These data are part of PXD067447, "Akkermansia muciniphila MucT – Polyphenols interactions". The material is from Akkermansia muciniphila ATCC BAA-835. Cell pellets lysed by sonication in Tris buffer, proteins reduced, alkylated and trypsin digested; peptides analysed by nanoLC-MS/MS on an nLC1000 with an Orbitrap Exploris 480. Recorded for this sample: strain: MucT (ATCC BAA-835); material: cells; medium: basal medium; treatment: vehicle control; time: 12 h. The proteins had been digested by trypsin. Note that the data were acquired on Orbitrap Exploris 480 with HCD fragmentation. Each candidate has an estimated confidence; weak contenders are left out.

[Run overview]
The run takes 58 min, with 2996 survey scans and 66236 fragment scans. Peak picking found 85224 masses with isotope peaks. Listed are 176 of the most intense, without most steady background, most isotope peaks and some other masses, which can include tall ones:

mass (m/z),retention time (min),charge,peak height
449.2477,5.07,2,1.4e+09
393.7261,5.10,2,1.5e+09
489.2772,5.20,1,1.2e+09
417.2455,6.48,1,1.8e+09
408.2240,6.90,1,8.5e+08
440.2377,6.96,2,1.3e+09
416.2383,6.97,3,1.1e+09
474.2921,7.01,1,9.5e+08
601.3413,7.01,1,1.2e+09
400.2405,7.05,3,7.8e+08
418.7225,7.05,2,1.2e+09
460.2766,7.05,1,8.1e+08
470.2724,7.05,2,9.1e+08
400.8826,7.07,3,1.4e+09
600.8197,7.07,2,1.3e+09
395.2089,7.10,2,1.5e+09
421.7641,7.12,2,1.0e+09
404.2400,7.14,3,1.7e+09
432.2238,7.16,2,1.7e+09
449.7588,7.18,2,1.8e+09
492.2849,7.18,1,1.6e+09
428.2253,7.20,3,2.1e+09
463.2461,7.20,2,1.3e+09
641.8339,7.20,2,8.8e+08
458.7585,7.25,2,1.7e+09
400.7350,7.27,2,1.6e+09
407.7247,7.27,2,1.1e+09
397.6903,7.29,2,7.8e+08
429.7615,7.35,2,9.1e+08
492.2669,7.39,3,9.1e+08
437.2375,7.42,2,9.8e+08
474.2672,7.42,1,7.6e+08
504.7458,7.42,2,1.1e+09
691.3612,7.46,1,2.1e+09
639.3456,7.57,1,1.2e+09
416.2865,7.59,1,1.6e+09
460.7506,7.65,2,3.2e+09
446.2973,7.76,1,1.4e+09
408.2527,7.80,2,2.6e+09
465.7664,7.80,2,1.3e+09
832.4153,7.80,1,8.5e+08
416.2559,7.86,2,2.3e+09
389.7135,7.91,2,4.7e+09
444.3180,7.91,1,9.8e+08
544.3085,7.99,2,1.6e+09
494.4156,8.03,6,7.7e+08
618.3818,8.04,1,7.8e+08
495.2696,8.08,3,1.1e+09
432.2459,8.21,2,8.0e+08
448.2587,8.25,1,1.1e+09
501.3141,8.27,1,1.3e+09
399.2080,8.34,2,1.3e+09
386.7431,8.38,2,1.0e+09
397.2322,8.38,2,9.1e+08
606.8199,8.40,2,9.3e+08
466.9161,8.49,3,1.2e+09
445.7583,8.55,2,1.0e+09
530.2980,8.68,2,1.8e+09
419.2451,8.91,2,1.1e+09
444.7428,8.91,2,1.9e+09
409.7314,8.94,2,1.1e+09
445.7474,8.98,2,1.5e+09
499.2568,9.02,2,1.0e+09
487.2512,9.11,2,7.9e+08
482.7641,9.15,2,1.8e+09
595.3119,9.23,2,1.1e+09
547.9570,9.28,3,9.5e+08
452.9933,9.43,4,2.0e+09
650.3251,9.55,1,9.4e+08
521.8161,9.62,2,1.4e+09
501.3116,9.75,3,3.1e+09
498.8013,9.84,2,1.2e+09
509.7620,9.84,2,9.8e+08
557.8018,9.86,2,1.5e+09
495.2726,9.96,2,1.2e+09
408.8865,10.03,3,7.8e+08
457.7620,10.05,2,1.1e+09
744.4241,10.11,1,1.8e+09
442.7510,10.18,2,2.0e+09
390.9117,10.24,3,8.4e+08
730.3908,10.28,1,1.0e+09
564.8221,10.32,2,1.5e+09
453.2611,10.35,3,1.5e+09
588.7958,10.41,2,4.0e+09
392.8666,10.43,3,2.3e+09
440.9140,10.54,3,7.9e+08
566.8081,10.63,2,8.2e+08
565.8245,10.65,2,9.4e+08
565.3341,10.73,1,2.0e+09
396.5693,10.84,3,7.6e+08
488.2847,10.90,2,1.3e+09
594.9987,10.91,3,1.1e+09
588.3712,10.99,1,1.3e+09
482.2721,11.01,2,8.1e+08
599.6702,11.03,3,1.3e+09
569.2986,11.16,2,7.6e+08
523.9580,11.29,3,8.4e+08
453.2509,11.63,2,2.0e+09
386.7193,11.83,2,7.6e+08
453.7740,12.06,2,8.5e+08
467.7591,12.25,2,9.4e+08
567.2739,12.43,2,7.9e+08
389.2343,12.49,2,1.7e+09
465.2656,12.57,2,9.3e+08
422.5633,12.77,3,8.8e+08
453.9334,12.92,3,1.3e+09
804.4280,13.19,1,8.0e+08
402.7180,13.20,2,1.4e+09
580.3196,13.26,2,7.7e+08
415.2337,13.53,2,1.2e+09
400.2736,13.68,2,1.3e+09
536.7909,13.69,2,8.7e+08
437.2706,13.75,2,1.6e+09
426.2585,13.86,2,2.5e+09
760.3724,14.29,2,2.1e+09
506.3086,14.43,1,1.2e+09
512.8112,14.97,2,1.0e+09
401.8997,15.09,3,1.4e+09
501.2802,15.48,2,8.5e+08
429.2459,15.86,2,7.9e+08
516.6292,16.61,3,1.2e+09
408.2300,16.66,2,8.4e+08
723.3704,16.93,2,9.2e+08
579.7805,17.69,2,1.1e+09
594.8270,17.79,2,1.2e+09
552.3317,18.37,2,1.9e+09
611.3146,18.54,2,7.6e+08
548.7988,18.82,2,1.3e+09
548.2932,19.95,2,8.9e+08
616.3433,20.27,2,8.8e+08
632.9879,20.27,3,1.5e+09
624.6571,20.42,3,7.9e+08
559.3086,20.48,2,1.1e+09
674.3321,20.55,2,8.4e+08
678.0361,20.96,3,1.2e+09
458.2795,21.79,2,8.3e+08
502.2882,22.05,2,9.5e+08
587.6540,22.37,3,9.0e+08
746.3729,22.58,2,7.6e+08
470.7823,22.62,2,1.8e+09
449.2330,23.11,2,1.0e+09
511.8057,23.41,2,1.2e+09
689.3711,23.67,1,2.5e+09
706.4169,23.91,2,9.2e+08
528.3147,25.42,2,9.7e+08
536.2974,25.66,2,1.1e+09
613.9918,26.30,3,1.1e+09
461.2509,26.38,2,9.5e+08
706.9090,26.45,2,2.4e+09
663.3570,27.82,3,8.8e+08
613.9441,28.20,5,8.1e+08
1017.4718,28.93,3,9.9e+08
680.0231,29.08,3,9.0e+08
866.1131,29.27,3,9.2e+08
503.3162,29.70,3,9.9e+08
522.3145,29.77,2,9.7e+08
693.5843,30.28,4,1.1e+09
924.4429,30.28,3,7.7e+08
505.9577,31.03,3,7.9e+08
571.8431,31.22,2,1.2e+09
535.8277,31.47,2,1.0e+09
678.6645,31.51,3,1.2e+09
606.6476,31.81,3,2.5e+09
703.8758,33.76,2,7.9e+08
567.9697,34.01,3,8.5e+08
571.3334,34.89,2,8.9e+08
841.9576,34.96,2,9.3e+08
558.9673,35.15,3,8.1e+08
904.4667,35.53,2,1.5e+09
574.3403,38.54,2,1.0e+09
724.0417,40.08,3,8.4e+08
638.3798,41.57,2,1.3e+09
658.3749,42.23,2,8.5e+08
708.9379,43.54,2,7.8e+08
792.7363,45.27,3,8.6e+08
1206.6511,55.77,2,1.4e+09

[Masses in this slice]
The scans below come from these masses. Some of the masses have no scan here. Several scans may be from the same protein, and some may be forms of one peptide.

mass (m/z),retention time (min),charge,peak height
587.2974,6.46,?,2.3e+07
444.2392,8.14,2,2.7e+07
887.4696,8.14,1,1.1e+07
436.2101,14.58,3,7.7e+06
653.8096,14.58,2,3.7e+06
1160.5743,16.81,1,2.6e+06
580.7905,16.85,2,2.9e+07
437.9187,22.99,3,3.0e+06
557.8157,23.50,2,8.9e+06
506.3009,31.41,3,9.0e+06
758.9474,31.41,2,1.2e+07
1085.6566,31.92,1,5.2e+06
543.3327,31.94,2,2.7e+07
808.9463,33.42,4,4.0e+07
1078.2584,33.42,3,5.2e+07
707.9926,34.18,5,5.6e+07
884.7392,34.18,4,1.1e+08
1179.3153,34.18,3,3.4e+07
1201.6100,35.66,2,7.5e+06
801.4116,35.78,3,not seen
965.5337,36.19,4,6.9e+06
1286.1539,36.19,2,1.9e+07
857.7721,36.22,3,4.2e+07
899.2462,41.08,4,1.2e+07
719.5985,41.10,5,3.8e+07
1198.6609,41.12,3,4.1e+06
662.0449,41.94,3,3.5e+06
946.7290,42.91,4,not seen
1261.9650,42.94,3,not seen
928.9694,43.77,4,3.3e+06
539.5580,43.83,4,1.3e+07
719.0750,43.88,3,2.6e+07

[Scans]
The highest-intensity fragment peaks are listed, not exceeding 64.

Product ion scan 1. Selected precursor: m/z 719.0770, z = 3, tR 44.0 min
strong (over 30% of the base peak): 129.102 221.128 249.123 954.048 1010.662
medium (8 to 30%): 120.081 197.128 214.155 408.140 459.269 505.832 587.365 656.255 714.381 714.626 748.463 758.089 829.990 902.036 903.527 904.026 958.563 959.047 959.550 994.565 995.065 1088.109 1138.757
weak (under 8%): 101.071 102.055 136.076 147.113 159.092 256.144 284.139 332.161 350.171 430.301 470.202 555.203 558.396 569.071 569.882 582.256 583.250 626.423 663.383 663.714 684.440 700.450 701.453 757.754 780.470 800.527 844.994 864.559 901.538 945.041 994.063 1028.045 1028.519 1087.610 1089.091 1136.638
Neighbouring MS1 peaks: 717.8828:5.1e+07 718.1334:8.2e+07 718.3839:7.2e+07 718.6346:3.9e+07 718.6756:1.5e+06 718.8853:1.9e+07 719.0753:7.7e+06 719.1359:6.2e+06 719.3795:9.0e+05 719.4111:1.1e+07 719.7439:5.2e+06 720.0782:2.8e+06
Rank 1: TFTFYEDIKPLLEKGLIK - confident
Source protein: Multifunctional fusion protein (lpxC, B2UNL5)
Ions assigned:
  221.128 a2
  954.048 y16(2+)
  1010.662 y9
  249.123 b2
  129.102 y1-H2O
  829.990 y14(2+)
  904.026 y15(2+) isotope
  903.527 y15(2+)
  120.081 F immonium
  408.140 internal YED
  505.832 y9(2+)
  1138.757 y10
  748.463 y13(2+)
  350.171 b3
  102.055 E immonium
  800.527 y7
  332.161 b3-H2O
  136.076 Y immonium
  558.396 y5
  430.301 y4
  626.423 y11(2+)
  569.882 y10(2+)
  147.113 y1
  945.041 y16-H2O(2+)

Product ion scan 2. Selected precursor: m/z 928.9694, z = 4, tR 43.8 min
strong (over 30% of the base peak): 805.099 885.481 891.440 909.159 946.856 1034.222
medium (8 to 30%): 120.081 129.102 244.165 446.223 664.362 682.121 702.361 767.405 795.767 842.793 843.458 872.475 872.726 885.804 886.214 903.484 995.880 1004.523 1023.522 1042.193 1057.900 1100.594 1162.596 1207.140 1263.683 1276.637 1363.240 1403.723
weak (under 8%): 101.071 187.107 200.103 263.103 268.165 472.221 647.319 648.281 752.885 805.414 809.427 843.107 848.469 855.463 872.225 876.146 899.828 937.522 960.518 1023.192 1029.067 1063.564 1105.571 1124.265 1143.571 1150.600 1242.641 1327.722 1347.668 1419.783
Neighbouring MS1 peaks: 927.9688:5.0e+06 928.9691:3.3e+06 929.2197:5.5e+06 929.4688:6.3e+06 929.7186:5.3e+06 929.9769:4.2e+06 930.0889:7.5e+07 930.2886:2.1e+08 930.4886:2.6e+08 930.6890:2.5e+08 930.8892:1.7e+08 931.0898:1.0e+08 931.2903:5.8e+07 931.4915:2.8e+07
Rank 1: VSVTCVGPENRITQYFDSVITPETYEKELAPAR - tentative
Source protein: Multifunctional fusion protein (lpxC, B2UNL5), if the peptide is right
Ions assigned:
  120.081 F immonium
  1403.723 y12
  702.361 y12(2+)
  1023.522 y26(3+) isotope
  1042.193 y27(3+)
  472.221 b5-H2O
  752.885 y13(2+)
  101.071 Q immonium
  268.165 b3-H2O
  809.427 y14(2+)
  187.107 b2
  1023.192 y26(3+)

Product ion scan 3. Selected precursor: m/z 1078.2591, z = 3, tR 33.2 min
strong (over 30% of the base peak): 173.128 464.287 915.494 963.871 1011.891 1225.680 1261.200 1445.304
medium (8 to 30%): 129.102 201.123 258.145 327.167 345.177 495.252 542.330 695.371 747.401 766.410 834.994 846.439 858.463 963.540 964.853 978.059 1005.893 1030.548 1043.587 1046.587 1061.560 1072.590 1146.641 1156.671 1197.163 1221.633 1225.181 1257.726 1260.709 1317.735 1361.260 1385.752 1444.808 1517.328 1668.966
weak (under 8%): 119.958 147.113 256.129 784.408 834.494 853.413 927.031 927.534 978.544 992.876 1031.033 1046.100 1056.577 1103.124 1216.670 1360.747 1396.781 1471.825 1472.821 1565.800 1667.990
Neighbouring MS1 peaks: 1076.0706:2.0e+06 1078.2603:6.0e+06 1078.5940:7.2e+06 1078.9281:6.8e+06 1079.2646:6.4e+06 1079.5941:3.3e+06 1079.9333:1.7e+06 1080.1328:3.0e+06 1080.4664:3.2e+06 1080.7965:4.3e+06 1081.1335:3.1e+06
Rank 1: TVGSPASLAGTSLHTGQPVTLTLKPAPADFGIK - confident
Source protein: Multifunctional fusion protein (lpxC, B2UNL5)
Ions assigned:
  915.494 y9
  173.128 a2
  464.287 y4
  201.123 b2
  1072.590 parent-NH3(3+)
  1043.587 y10
  747.401 y7
  1361.260 y27(2+) isotope
  345.177 b4
  129.102 y1-H2O
  1260.709 y25(2+)
  1225.181 y24(2+)
  834.994 y16(2+) isotope
  258.145 b3
  695.371 b8-H2O
  1030.548 b22-NH3(2+)
  1156.671 y11
  1257.726 y12
  1444.808 y29(2+)
  766.410 b9-H2O
  327.167 b4-H2O
  495.252 b6-H2O
  927.534 y18(2+) isotope
  1046.100 y20(2+)
  147.113 y1
  834.494 y16(2+)
  1216.670 y24-NH3(2+)
  1667.990 y16
  1565.800 b17
  784.408 b9
  1472.821 y14 isotope
  1360.747 y27(2+)
  1471.825 y14
  927.031 y18(2+)
  256.129 internal SPA

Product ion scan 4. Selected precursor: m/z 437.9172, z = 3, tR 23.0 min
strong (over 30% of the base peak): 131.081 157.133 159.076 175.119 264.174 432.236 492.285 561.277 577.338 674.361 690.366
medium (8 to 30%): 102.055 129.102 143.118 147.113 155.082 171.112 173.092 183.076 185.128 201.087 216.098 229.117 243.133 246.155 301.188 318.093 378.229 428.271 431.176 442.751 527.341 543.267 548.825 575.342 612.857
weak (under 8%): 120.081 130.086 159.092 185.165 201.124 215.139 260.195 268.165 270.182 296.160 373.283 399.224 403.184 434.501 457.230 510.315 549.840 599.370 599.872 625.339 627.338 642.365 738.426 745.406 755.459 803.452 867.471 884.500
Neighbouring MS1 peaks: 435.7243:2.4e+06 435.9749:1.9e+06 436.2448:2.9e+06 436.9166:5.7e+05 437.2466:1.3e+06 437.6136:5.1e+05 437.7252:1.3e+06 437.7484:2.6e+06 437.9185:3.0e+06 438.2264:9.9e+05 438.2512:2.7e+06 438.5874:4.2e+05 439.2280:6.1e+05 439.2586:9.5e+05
Rank 1: SAGIVELDVPRR - confident
Source protein: Multifunctional fusion protein (lpxC, B2UNL5)
Ions assigned:
  577.338 y10(2+)
  492.285 y8(2+)
  131.081 a2
  264.174 y4(2+)
  175.119 y1
  159.076 b2
  442.751 y7(2+)
  527.341 y4
  143.118 internal GI-CO
  216.098 b3
  378.229 y6(2+)
  548.825 y9(2+)
  102.055 E immonium
  229.117 internal VE
  612.857 y11(2+)
  243.133 internal EL
  428.271 y3
  171.112 internal GI
  215.139 internal EL-CO
  884.500 y7
  738.426 y6-NH3
  642.365 y5
  755.459 y6
  457.230 internal VELD
  867.471 y7-NH3
  625.339 y5-NH3
  201.124 internal VE-CO
  270.182 internal GIV
  399.224 internal GIVE
  510.315 y4-NH3

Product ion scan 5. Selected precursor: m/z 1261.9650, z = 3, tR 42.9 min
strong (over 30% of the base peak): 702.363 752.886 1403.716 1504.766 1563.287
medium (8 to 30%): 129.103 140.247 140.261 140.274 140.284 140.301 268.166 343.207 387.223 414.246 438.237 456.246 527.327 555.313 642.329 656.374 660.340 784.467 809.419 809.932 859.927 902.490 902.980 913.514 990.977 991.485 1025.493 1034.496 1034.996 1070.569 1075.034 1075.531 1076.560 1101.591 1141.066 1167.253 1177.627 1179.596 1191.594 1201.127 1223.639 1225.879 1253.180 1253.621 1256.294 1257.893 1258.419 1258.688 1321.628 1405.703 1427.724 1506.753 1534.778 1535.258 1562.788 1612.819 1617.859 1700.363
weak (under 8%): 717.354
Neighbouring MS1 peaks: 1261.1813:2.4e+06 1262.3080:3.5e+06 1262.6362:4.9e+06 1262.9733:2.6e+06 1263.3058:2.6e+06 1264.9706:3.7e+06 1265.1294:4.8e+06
Rank 1: VSVTC[Propionamide]VGPENRITQYFDSVITPETYEKELAPAR - leaning
Source protein: Multifunctional fusion protein (lpxC, B2UNL5), if the peptide is right
Ions assigned:
  1403.716 y12
  702.363 y12(2+)
  1504.766 y13
  1563.287 y27(2+) isotope
  752.886 y13(2+)
  1617.859 y14
  1025.493 b18-H2O(2+)
  1034.996 b18(2+) isotope
  1256.294 parent-NH3(3+)
  343.207 y3
  1075.531 b19-NH3(2+)
  991.485 b17(2+) isotope
  414.246 y4
  1034.496 b18(2+)
  809.419 y14(2+)
  1562.788 y27(2+)
  902.490 y16(2+)
  1075.034 b19-H2O(2+)
  859.927 b15(2+)
  1076.560 y9
  990.977 b17(2+)
  387.223 b4
  656.374 y6
  1427.724 b13
  642.329 b6-H2O
  527.327 y5
  268.166 b3-H2O
  1177.627 y10
  784.467 y7
  660.340 b6
  913.514 y8
  717.354 b7

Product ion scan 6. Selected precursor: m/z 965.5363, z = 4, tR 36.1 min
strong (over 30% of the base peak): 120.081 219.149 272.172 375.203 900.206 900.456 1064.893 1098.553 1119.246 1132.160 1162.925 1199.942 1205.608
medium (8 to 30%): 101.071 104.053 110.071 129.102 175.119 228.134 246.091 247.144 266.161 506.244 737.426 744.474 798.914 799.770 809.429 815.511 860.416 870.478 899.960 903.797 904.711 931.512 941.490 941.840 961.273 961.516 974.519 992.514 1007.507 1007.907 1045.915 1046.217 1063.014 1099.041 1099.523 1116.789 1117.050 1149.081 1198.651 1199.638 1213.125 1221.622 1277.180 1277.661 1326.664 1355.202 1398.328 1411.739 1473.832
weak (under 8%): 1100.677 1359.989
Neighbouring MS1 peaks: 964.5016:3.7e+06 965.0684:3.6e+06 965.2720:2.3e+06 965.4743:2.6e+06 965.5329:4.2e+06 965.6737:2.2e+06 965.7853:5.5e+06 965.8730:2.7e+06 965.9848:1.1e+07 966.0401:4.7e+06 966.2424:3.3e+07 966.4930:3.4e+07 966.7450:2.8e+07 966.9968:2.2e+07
Rank 1: HKAMDLIGDLTLCGKPILGHVIAIKPGHGPNTELTAK - tentative
Source protein: Multifunctional fusion protein (lpxC, B2UNL5), if the peptide is right
Ions assigned:
  1132.160 y22(2+)
  129.102 y1-H2O
  1221.622 y12
  110.071 H immonium
  266.161 b2
  1198.651 y35(3+)
  104.053 M immonium
  798.914 b15(2+)
  931.512 b27(3+)
  809.429 b7
  799.770 b23(3+)
  961.516 y19-H2O(2+)
  961.273 parent-NH3(4+)
Likely co-fragmented peptide: FVQMYGDVVLGVQKTPDEDHEPFETAIAAIKKER (4+, m/z 966.00): y1 175.119, b2 247.144, b3 375.203, b4 506.244, y6 744.474, y7 815.511, y10 1100.677, y13 1473.832

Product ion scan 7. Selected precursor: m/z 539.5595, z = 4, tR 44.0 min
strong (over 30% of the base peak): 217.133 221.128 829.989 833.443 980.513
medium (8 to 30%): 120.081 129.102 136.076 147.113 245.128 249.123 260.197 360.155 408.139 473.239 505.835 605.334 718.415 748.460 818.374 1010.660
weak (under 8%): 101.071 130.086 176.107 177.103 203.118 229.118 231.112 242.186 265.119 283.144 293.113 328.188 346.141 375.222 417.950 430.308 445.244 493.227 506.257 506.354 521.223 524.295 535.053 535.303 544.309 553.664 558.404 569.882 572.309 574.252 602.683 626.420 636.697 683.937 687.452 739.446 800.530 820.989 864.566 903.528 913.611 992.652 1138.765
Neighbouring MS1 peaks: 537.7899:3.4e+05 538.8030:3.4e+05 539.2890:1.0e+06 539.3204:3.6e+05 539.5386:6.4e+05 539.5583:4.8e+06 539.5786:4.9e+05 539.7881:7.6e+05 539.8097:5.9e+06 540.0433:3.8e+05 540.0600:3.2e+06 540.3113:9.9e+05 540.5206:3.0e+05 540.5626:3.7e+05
The same neutral mass as scan 1, in a different charge state and at about the same time. The peaks in common include scan 1's y9, y9(2+), y10, y10(2+), y11(2+), y13(2+), y14(2+) and y15(2+).
Rank 1: TFTFYEDIKPLLEKGLIK - confident
Source protein: Multifunctional fusion protein (lpxC, B2UNL5)
Ions assigned:
  221.128 a2
  829.989 y14(2+)
  260.197 y2
  129.102 y1-H2O
  120.081 F immonium
  1010.660 y9
  249.123 b2
  147.113 y1
  748.460 y13(2+)
  505.835 y9(2+)
  408.139 internal YED
  136.076 Y immonium
  130.086 y1-NH3
  683.937 y12(2+)
  903.528 y15(2+)
  553.664 y14(3+)
  569.882 y10(2+)
  626.420 y11(2+)
  602.683 y15(3+)
  242.186 y2-H2O
  800.530 y7
  739.446 y13-H2O(2+)
  430.308 y4
  687.452 y6
  1138.765 y10
  558.404 y5
  231.112 b2-H2O
  293.113 internal YE
  521.223 internal YEDI
  229.118 internal DI
  265.119 internal YE-CO
  417.950 y11(3+)
  913.611 y8
  535.053 parent-H2O(4+)
  992.652 y9-H2O
  820.989 y14-H2O(2+)
  535.303 parent-NH3(4+)

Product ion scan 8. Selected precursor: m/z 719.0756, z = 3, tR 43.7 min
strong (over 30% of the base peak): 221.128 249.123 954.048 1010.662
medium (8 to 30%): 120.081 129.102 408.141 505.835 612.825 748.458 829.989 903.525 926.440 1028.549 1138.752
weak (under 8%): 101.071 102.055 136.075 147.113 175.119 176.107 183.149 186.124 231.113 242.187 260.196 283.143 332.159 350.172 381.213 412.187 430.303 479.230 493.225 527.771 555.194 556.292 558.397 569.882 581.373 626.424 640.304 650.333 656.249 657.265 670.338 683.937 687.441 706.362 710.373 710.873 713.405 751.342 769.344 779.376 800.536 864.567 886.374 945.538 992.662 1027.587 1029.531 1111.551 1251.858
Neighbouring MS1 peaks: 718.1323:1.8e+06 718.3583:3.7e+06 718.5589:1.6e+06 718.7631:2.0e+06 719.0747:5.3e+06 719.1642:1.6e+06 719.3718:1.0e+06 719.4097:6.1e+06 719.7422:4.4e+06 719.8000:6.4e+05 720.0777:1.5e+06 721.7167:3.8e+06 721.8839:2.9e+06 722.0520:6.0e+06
The same neutral mass as scan 7, at another charge and at about the same time. Recurring here: that scan's y9(2+), y10, y10(2+), y11(2+), y12(2+), y13(2+), y14(2+) and y15(2+).
Rank 1: TFTFYEDIKPLLEKGLIK - confident
Source protein: Multifunctional fusion protein (lpxC, B2UNL5)
Ions assigned:
  221.128 a2
  1010.662 y9
  954.048 y16(2+)
  249.123 b2
  129.102 y1-H2O
  829.989 y14(2+)
  903.525 y15(2+)
  120.081 F immonium
  408.141 internal YED
  505.835 y9(2+)
  1138.752 y10
  748.458 y13(2+)
  350.172 b3
  558.397 y5
  136.075 Y immonium
  430.303 y4
  332.159 b3-H2O
  569.882 y10(2+)
  626.424 y11(2+)
  713.405 parent-NH3(3+)
  147.113 y1
  687.441 y6
  683.937 y12(2+)
  945.538 y16-NH3(2+)
  479.230 b4-H2O
  412.187 internal TFY
  260.196 y2
  186.124 internal KG
  242.187 y2-H2O
  102.055 E immonium
  231.113 b2-H2O
  1027.587 y17(2+)

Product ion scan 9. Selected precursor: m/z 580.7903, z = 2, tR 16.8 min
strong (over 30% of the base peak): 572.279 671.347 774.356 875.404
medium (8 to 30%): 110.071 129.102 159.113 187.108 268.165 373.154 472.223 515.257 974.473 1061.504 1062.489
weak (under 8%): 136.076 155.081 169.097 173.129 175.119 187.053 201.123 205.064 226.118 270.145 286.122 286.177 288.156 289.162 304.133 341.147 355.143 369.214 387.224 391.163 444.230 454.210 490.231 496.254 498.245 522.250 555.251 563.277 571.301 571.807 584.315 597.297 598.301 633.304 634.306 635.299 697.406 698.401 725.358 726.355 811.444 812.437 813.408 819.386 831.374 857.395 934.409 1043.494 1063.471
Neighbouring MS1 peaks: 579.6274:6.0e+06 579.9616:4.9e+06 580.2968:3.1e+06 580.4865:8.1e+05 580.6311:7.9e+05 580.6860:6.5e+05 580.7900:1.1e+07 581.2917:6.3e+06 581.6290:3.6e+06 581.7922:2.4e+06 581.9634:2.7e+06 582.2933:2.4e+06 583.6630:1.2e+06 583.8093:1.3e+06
Rank 1: VSVTCVGPENR - confident
Source protein: Multifunctional fusion protein (lpxC, B2UNL5)
Ions assigned:
  875.404 y8
  572.279 y5
  774.356 y7
  671.347 y6
  515.257 y4
  974.473 y9
  1061.504 y10
  187.108 b2
  268.165 b3-H2O
  159.113 a2
  472.223 b5-H2O
  289.162 y2
  201.123 internal VT
  175.119 y1
  169.097 b2-H2O
  288.156 internal SVT
  387.224 b4
  173.129 internal VT-CO
  286.122 internal VTC-H2O
  270.145 internal SVT-H2O
  304.133 internal VTC
  555.251 y5-NH3
  369.214 b4-H2O
  187.053 internal TC-H2O
  155.081 internal GP
  490.231 b5
  522.250 y10-H2O(2+)
  725.358 b8-H2O
  286.177 b3
  391.163 internal SVTC
  857.395 y8-H2O
  1043.494 y10-H2O
  341.147 internal PEN
  205.064 internal TC
Likely co-fragmented peptide: SGRPSVLNNSQTSFSR (3+, m/z 579.63): y4 496.254, b6 584.315, y5 597.297, b8 811.444

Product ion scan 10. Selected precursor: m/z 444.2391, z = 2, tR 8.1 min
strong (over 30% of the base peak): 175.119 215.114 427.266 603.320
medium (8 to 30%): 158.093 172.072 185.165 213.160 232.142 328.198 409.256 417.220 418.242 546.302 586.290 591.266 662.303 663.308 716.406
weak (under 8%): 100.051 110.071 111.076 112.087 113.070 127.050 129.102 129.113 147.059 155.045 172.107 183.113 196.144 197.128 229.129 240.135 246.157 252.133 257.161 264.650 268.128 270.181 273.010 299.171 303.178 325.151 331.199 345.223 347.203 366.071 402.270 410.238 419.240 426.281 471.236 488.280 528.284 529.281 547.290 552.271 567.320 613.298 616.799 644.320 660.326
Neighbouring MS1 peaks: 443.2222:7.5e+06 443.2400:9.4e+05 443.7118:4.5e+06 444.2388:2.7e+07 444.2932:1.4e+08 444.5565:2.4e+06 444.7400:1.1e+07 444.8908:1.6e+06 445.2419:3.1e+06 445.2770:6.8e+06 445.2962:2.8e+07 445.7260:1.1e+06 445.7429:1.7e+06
Rank 1: GNIGQATAR - confident
Source protein: Multifunctional fusion protein (lpxC, B2UNL5)
Ions assigned:
  603.320 y6
  175.119 y1
  172.072 b2
  418.242 y4
  546.302 y5
  716.406 y7
  586.290 y6-NH3
  158.093 y1-NH3
  347.203 y3
  155.045 b2-NH3
  325.151 b4-NH3
  112.087 R-NH3 immonium
  257.161 a3
  299.171 internal IGQ
  229.129 y2-NH3
  264.650 y5-H2O(2+)
  528.284 y5-H2O
  129.113 R immonium
  268.128 b3-NH3
  246.157 y2

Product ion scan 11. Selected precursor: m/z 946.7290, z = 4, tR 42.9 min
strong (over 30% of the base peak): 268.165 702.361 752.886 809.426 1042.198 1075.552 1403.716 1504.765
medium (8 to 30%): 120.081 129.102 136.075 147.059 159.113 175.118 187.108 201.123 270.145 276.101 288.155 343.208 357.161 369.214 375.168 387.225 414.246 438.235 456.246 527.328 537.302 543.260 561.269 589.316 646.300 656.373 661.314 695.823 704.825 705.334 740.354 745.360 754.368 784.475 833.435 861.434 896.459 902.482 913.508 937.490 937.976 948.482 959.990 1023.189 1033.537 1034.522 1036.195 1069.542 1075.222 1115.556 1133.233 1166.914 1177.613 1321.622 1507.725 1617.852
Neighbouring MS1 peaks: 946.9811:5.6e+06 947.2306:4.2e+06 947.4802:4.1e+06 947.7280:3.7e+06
Against scan 9, the neutral mass is about 2623.32 Da heavier. Shared peaks include that scan's b2, b4 and y1.
Rank 1: VSVTC[Propionamide]VGPENRITQYFDSVITPETYEKELAPAR - fairly confident
Source protein: Multifunctional fusion protein (lpxC, B2UNL5)
Ions assigned:
  1042.198 y27(3+)
  1403.716 y12
  702.361 y12(2+)
  1075.552 y28(3+) isotope
  752.886 y13(2+)
  809.426 y14(2+)
  1504.765 y13
  268.165 b3-H2O
  1023.189 y26(3+)
  187.108 b2
  1075.222 y28(3+)
  959.990 y17(2+)
  387.225 b4
  270.145 internal SVT-H2O
  902.482 y16(2+)
  1166.914 y30(3+)
  1033.537 y18(2+)
  1133.233 y29(3+)
  343.208 y3
  369.214 b4-H2O
  1617.852 y14
  159.113 a2
  784.475 y7
  543.260 b5-H2O
  414.246 y4
  276.101 internal TC[Propionamide]
  120.081 F immonium
  375.168 internal VTC[Propionamide]
  913.508 y8
  561.269 b5
  527.328 y5
  656.373 y6
  288.155 internal SVT
  1177.613 y10
  589.316 y10(2+)
  175.118 y1
  136.075 Y immonium
  201.123 internal VT
  357.161 internal VTC[Propionamide]-H2O

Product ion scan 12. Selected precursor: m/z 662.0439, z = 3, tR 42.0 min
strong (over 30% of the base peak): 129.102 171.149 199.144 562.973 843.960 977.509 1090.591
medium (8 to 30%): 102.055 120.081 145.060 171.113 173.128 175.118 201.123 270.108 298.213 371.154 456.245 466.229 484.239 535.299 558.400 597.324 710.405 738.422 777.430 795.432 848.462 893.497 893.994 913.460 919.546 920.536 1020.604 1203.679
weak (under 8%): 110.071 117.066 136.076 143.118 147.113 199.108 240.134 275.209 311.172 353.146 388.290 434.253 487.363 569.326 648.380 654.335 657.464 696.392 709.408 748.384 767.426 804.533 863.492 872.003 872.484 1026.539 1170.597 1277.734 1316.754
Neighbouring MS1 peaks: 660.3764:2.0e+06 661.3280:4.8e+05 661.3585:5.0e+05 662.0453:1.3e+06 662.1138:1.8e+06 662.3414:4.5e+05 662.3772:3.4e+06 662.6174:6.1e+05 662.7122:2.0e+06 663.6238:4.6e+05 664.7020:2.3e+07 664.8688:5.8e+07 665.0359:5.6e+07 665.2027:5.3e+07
Rank 1: VVVPGDTLIIEAELTKMR - confident
Source protein: Multifunctional fusion protein (lpxC, B2UNL5)
Ions assigned:
  199.144 b2
  843.960 y15(2+)
  171.149 a2
  1090.591 y9
  562.973 y15(3+)
  977.509 y8
  484.239 internal PGDTL
  1203.679 y10
  597.324 internal PGDTLI
  893.994 y16(2+) isotope
  848.462 y7
  893.497 y16(2+)
  270.108 internal PGD
  795.432 y14(2+)
  175.118 y1
  777.430 y6
  102.055 E immonium
  298.213 b3
  535.299 y4
  371.154 internal PGDT
  709.408 y12(2+)
  648.380 y5
  1316.754 y11
  434.253 y3

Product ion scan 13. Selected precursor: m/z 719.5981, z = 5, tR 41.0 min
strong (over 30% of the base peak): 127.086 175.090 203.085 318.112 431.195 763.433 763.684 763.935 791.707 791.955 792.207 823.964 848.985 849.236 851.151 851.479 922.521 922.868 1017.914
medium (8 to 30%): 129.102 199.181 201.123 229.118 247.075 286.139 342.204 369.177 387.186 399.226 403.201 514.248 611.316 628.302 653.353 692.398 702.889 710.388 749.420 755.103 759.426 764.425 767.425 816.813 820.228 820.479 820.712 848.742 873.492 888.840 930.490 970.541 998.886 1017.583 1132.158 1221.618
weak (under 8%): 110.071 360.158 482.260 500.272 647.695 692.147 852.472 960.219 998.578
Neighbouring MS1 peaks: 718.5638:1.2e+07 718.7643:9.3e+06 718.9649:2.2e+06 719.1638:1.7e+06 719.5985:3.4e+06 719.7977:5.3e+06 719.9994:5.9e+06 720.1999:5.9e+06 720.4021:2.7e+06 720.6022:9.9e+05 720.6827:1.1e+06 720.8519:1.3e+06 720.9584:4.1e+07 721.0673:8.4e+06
Rank 1: AMDLIGDLTLCGKPILGHVIAIKPGHGPNTELTAK - fairly confident
Source protein: Multifunctional fusion protein (lpxC, B2UNL5)
Ions assigned:
  175.090 a2
  318.112 b3
  1017.914 y30(3+) isotope
  851.479 y25(3+) isotope
  823.964 y16(2+)
  203.085 b2
  922.521 y27(3+)
  431.195 b4
  851.151 y25(3+)
  1132.158 y22(2+)
  1017.583 y30(3+)
  873.492 y17(2+)
  201.123 y2-NH3
  129.102 y1-H2O
  1221.618 y12
  888.840 b26(3+)
  403.201 a4
  286.139 internal IGD
  611.316 y12(2+)
  767.425 y15(2+)
  755.103 y22(3+)
  930.490 y9
  816.813 y24(3+)
  970.541 y19(2+)
  387.186 internal GDLT
  342.204 internal DLI
  399.226 internal DLIG
  110.071 H immonium
  360.158 internal MDL
  960.219 y28(3+)

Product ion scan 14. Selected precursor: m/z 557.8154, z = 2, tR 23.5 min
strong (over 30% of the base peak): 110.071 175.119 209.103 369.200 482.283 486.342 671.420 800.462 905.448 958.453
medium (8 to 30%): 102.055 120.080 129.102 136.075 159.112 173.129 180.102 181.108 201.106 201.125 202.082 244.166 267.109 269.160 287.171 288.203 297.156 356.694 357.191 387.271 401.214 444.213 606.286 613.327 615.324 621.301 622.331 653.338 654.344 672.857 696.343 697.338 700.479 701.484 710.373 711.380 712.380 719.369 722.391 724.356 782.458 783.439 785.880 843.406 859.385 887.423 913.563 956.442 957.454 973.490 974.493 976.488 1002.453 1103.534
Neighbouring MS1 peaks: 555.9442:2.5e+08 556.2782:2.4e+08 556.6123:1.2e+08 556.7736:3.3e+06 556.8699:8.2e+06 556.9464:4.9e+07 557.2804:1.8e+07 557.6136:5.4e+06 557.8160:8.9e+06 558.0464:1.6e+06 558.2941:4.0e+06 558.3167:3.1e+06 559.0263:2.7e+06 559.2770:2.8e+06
Rank 1: GGSLENAVVIR - confident
Source protein: Multifunctional fusion protein (lpxC, B2UNL5)
Ions assigned:
  800.462 y7
  671.420 y6
  175.119 y1
  486.342 y4
  387.271 y3
  202.082 b3
  444.213 b5
  297.156 b4-H2O
  288.203 y2
  782.458 y7-H2O
  783.439 y7-NH3
  102.055 E immonium

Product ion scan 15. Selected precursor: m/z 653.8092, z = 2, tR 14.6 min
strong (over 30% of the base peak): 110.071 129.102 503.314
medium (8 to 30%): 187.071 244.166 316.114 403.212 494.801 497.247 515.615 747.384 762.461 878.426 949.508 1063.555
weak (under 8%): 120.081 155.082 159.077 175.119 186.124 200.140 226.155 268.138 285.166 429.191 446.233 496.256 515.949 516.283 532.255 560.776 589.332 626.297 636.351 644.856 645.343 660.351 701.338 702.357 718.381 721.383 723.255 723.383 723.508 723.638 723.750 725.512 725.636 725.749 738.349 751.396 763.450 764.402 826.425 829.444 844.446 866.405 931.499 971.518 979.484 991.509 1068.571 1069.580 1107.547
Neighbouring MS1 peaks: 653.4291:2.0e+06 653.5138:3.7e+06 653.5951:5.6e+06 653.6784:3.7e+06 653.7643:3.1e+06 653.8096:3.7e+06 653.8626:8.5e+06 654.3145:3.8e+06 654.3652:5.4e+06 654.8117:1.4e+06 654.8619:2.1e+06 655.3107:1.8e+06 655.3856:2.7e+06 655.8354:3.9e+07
Rank 1: GEELMSKEPMR - confident
Source protein: Multifunctional fusion protein (lpxC, B2UNL5)
Ions assigned:
  747.384 y6
  878.426 y7
  316.114 b3
  187.071 b2
  403.212 y3
  175.119 y1
  532.255 y4
  660.351 y5
  991.509 y8
  496.256 y8(2+)
  560.776 y9(2+)
  159.077 a2

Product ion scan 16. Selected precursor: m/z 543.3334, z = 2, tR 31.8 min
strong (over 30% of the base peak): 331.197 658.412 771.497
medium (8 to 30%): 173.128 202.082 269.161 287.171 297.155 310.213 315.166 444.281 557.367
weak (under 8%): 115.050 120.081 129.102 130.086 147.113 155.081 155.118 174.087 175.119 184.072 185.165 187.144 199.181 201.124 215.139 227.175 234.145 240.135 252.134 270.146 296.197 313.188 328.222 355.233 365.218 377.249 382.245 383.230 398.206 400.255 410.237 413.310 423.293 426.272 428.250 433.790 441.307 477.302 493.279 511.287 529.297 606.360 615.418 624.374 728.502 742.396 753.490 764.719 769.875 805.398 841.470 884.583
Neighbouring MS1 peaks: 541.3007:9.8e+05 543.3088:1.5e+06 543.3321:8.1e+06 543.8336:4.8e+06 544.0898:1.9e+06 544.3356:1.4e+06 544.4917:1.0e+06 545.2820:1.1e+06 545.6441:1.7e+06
Rank 1: GGSILTILPSK - confident
Source protein: Multifunctional fusion protein (lpxC, B2UNL5)
Ions assigned:
  331.197 y3
  771.497 y7
  658.412 y6
  444.281 y4
  297.155 b4-H2O
  287.171 a4
  202.082 b3
  557.367 y5
  315.166 b4
  310.213 internal ILT-H2O
  173.128 internal SI-CO
  400.255 a5
  234.145 y2
  753.490 y7-H2O
  147.113 y1
  184.072 b3-H2O
  129.102 y1-H2O
  328.222 internal ILT
  313.188 y3-H2O
  215.139 internal LT
  410.237 b5-H2O
  511.287 b6-H2O
  624.374 b7-H2O
  199.181 internal IL-CO
  884.583 y8
  201.124 internal SI
  227.175 internal IL
  529.297 b6
  428.250 b5
  441.307 internal ILTI
  433.790 y8-H2O(2+)
  130.086 y1-NH3
  426.272 y4-H2O
  174.087 a3
  187.144 internal LT-CO
  477.302 y9-H2O(2+)
  115.050 b2
  377.249 y7-H2O(2+)

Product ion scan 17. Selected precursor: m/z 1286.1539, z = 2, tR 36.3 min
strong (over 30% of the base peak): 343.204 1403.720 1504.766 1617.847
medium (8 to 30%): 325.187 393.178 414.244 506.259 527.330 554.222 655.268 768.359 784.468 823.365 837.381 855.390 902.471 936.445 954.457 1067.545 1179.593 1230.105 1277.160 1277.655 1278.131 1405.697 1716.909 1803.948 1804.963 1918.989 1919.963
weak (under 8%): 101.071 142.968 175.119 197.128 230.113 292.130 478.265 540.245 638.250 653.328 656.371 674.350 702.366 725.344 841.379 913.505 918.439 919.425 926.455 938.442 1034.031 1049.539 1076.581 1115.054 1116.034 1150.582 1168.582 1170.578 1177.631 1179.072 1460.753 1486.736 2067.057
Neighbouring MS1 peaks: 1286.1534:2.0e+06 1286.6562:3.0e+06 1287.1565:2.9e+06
Relative to scan 11, this peptide measures about 1212.59 Da lighter. Shared peaks include scan 11's y7, y8, y10, y12, y12(2+), y13, y14 and y16(2+).
Rank 1: ITQYFDSVITPETYEKELAPAR - confident
Source protein: Multifunctional fusion protein (lpxC, B2UNL5)
Ions assigned:
  1403.720 y12
  1504.766 y13
  1617.847 y14
  343.204 b3
  936.445 b8-H2O
  325.187 b3-H2O
  1277.655 parent-NH3(2+)
  954.457 b8
  506.259 b4
  837.381 b7-H2O
  414.244 y4
  768.359 b6
  1804.963 y16 isotope
  902.471 y16(2+)
  527.330 y5
  1803.948 y16
  784.468 y7
  1277.160 parent-H2O(2+)
  554.222 internal QYFD
  1067.545 b9
  1716.909 y15
  1918.989 y17
  393.178 internal TQY
  855.390 b7
  1168.582 b10
  656.371 y6
  292.130 internal QY
  1115.054 b19(2+)
  478.265 a4
  101.071 Q immonium
  540.245 internal TQYF
  1177.631 y10
  653.328 b5
  702.366 y12(2+)
  1170.578 y20-NH3(2+)
  197.128 b2-H2O
  1049.539 b9-H2O
  230.113 internal TQ
  1150.582 b10-H2O
  913.505 y8
  1486.736 y13-H2O
  175.119 y1
  1076.581 y9
  1179.072 y20(2+)

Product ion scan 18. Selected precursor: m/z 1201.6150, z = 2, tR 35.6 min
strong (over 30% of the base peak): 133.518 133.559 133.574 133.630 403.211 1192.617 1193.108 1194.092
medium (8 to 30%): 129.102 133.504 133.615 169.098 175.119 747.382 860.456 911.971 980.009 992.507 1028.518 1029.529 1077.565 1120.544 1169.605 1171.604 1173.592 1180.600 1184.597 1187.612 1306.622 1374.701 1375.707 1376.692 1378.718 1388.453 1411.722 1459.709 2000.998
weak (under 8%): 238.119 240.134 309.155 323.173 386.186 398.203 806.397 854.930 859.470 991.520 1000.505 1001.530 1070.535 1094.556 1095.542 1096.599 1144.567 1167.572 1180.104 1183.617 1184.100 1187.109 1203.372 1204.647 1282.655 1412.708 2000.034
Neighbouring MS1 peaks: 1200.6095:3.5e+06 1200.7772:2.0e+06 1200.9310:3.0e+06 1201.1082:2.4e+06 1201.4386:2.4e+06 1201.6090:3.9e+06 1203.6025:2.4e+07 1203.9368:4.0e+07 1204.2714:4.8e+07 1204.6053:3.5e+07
Compared with scan 15, the neutral mass is about 1095.61 Da heavier. Recurring here: scan 15's y1, y3, y6 and y8. Shifted by that mass: that scan's b2 to 1282.655 (b13 here), b3 to 1411.722 (b14 here).
Rank 1: GGSLENAVVIRGEELMSKEPMR - fairly confident
Source protein: Multifunctional fusion protein (lpxC, B2UNL5)
Ions assigned:
  1193.108 parent-NH3(2+)
  403.211 y3
  1192.617 parent-H2O(2+)
  980.009 y17(2+)
  175.119 y1
  1120.544 y9
  1306.622 y11
  747.382 y6
  1411.722 b14
  1282.655 b13
  2000.034 b19
  1096.599 b11
  991.520 y8
  1000.505 b19(2+)
  386.186 y3-NH3

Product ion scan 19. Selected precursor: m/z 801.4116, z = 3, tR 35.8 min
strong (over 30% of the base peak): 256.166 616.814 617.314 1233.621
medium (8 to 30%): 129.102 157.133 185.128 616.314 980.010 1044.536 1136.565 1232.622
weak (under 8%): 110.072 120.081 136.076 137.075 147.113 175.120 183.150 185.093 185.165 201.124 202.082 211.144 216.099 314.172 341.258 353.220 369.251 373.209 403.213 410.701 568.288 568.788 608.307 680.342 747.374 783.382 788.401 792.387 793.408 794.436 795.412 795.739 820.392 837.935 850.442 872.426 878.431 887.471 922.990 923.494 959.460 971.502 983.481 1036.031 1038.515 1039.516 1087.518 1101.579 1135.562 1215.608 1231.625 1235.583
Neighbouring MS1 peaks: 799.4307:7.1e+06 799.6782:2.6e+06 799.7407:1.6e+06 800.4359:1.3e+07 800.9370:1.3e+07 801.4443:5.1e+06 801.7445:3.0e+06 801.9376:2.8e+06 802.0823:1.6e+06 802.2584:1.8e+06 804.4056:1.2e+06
The same neutral mass as scan 18, in a different charge state and at about the same time. Shared peaks include scan 18's y1, y3, y6 and y17(2+).
Rank 1: GGSLENAVVIRGEELMSKEPMR - fairly confident
Source protein: Multifunctional fusion protein (lpxC, B2UNL5)
Ions assigned:
  1044.536 y18(2+)
  980.010 y17(2+)
  887.471 y15(2+)
  837.935 y14(2+)
  923.494 b10-NH3
  922.990 y16(2+)
  795.739 parent-NH3(3+)
  747.374 y6
  202.082 b3
  403.213 y3
  175.120 y1
  788.401 y13(2+)
  878.431 y7
  971.502 y17-NH3(2+)
  1036.031 y18-NH3(2+)
  795.412 parent-H2O(3+)

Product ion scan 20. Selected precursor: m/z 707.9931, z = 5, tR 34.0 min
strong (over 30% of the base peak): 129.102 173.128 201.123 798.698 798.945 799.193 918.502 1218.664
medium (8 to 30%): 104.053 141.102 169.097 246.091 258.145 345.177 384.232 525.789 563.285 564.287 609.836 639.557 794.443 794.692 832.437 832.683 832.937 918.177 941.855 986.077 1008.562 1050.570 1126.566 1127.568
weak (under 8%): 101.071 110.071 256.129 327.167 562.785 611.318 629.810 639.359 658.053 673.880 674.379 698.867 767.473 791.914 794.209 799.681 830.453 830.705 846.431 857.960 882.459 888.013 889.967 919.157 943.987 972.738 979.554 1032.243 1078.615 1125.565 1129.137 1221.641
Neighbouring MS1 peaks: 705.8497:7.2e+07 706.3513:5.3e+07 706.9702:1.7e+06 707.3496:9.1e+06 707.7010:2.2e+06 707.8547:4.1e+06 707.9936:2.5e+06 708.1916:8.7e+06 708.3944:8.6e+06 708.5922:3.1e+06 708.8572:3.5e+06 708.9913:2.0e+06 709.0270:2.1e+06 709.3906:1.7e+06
Relative to scan 3, this peptide measures about 303.17 Da heavier. The peaks in common include scan 3's b2, b3 and b4. Moved by the same mass, divided by the ion's charge: that scan's y7 to 1050.570 (y9 here), y9 to 1218.664 (y11 here), y16(2+) to 986.077 (y18(2+) here), y18(2+) to 1078.615 (y20(2+) here).
Rank 1: TVGSPASLAGTSLHTGQPVTLTLKPAPADFGIKFR - fairly confident
Source protein: Multifunctional fusion protein (lpxC, B2UNL5)
Ions assigned:
  173.128 a2
  1218.664 y11
  201.123 b2
  941.855 y27(3+)
  1008.562 y29(3+)
  918.177 y26(3+)
  609.836 y11(2+)
  169.097 internal PA
  384.232 y6(2+)
  986.077 y18(2+)
  141.102 internal PA-CO
  1050.570 y9
  345.177 b4
  525.789 y9(2+)
  258.145 b3
  256.129 internal SPA
  1032.243 y30(3+)
  888.013 y16(2+)
  1129.137 y21(2+)
  674.379 y12(2+) isotope
  101.071 Q immonium
  979.554 y28(3+)
  673.880 y12(2+)
  327.167 b4-H2O
  1078.615 y20(2+)
  110.071 H immonium

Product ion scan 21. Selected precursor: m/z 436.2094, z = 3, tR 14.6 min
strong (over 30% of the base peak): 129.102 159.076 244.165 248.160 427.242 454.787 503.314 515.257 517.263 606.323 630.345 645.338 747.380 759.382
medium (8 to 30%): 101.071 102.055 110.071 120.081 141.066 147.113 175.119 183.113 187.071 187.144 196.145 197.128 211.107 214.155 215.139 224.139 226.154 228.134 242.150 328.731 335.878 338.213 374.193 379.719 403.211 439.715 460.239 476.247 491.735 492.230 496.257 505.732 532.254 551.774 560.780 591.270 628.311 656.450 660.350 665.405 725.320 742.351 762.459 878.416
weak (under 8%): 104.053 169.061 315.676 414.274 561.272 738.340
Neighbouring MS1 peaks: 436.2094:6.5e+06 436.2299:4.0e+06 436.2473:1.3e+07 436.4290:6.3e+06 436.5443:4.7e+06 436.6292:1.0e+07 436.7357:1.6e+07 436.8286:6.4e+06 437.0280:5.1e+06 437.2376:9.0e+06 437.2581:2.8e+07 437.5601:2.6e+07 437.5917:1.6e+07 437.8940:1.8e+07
Same neutral mass as scan 15, at another charge and at about the same time. Recurring here: that scan's y1, y3, y4, y5, y6, y7, y8(2+) and y9(2+).
Rank 1: GEELMSKEPMR - confident
Source protein: Multifunctional fusion protein (lpxC, B2UNL5)
Ions assigned:
  159.076 a2
  747.380 y6
  403.211 y3
  175.119 y1
  187.071 b2
  532.254 y4
  439.715 y7(2+)
  551.774 y9-H2O(2+)
  102.055 E immonium
  560.780 y9(2+)
  374.193 y6(2+)
  878.416 y7
  496.257 y8(2+)
  660.350 y5
  492.230 b9-H2O(2+)
  104.053 M immonium
  169.061 b2-H2O

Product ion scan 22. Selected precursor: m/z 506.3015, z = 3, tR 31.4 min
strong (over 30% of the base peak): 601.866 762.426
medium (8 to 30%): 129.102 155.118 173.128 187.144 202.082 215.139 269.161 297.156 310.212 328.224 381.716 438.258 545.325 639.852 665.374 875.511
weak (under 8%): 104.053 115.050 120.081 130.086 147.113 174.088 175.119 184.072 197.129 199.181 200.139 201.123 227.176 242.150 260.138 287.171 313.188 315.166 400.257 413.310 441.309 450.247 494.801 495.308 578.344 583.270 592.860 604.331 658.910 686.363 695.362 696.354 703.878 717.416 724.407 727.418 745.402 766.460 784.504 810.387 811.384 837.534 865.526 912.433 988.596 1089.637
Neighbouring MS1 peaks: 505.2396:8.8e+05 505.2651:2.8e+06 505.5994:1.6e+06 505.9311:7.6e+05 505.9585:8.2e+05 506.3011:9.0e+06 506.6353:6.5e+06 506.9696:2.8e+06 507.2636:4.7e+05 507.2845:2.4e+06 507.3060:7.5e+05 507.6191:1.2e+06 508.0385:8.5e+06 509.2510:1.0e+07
Against scan 16, the neutral mass is about 431.23 Da heavier. Shared peaks include scan 16's b2, b3 and b4. Moved by the same mass: that scan's y1 to 578.344 (y4 here), y2 to 665.374 (y5 here), y3 to 762.426 (y6 here), y4 to 875.511 (y7 here), y5 to 988.596 (y8 here).
Rank 1: GGSILTILPSKQFR - confident
Source protein: Multifunctional fusion protein (lpxC, B2UNL5)
Ions assigned:
  762.426 y6
  601.866 y10(2+)
  381.716 y6(2+)
  545.325 y9(2+)
  215.139 internal LT
  875.511 y7
  310.212 internal ILT-H2O
  438.258 y7(2+)
  173.128 internal SI-CO
  187.144 internal LT-CO
  328.224 internal ILT
  297.156 b4-H2O
  202.082 b3
  665.374 y5
  988.596 y8
  287.171 a4
  199.181 internal IL-CO
  494.801 y8(2+)
  201.123 internal SI
  184.072 b3-H2O
  315.166 b4
  592.860 y10-H2O(2+)
  1089.637 y9
  175.119 y1
  227.176 internal IL
  115.050 b2
  120.081 F immonium
  197.129 internal LT-H2O
  745.402 y6-NH3
  174.088 a3
  578.344 y4
  450.247 y3
  441.309 internal ILTI
  313.188 internal PSK

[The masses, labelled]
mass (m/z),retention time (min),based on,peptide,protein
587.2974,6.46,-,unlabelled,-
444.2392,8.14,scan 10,GNIGQATAR,lpxC
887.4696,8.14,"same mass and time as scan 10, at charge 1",GNIGQATAR,lpxC
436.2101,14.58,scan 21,GEELMSKEPMR,lpxC
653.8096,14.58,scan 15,GEELMSKEPMR,lpxC
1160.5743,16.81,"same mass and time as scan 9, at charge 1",VSVTCVGPENR,lpxC
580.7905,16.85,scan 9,VSVTCVGPENR,lpxC
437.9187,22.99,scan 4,SAGIVELDVPRR,lpxC
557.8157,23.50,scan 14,GGSLENAVVIR,lpxC
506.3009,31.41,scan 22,GGSILTILPSKQFR,lpxC
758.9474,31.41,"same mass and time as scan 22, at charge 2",GGSILTILPSKQFR,lpxC
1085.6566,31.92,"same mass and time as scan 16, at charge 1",GGSILTILPSK,lpxC
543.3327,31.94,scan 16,GGSILTILPSK,lpxC
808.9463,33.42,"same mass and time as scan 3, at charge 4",TVGSPASLAGTSLHTGQPVTLTLKPAPADFGIK,lpxC
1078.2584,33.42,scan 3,TVGSPASLAGTSLHTGQPVTLTLKPAPADFGIK,lpxC
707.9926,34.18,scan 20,TVGSPASLAGTSLHTGQPVTLTLKPAPADFGIKFR,lpxC
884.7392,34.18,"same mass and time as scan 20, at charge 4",TVGSPASLAGTSLHTGQPVTLTLKPAPADFGIKFR,lpxC
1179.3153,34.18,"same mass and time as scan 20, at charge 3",TVGSPASLAGTSLHTGQPVTLTLKPAPADFGIKFR,lpxC
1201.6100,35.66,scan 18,GGSLENAVVIRGEELMSKEPMR,lpxC
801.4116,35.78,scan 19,GGSLENAVVIRGEELMSKEPMR,lpxC
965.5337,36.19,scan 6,HKAMDLIGDLTLCGKPILGHVIAIKPGHGPNTELTAK (uncertain),"lpxC, if the peptide is right"
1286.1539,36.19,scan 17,ITQYFDSVITPETYEKELAPAR,lpxC
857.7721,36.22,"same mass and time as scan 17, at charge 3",ITQYFDSVITPETYEKELAPAR,lpxC
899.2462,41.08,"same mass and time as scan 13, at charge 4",AMDLIGDLTLCGKPILGHVIAIKPGHGPNTELTAK,lpxC
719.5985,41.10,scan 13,AMDLIGDLTLCGKPILGHVIAIKPGHGPNTELTAK,lpxC
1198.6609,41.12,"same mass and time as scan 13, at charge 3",AMDLIGDLTLCGKPILGHVIAIKPGHGPNTELTAK,lpxC
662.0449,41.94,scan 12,VVVPGDTLIIEAELTKMR,lpxC
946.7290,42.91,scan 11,VSVTC[Propionamide]VGPENRITQYFDSVITPETYEKELAPAR,lpxC
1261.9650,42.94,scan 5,VSVTC[Propionamide]VGPENRITQYFDSVITPETYEKELAPAR (uncertain),"lpxC, if the peptide is right"
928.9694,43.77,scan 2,VSVTCVGPENRITQYFDSVITPETYEKELAPAR (uncertain),"lpxC, if the peptide is right"
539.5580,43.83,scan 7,TFTFYEDIKPLLEKGLIK,lpxC
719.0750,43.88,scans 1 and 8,TFTFYEDIKPLLEKGLIK,lpxC

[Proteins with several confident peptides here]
- Scans 1, 3, 4, 7, 8, 9, 10, 11, 12, 13, 14, 15, 16, 17, 18, 19, 20, 21 and 22: 15 peptides of Multifunctional fusion protein (lpxC, B2UNL5). These scans cover residues 8-42, 118-129, 143-229, 239-273 and 392-418 of its 438 residues. Scans 2, 5 and 6 may belong here too.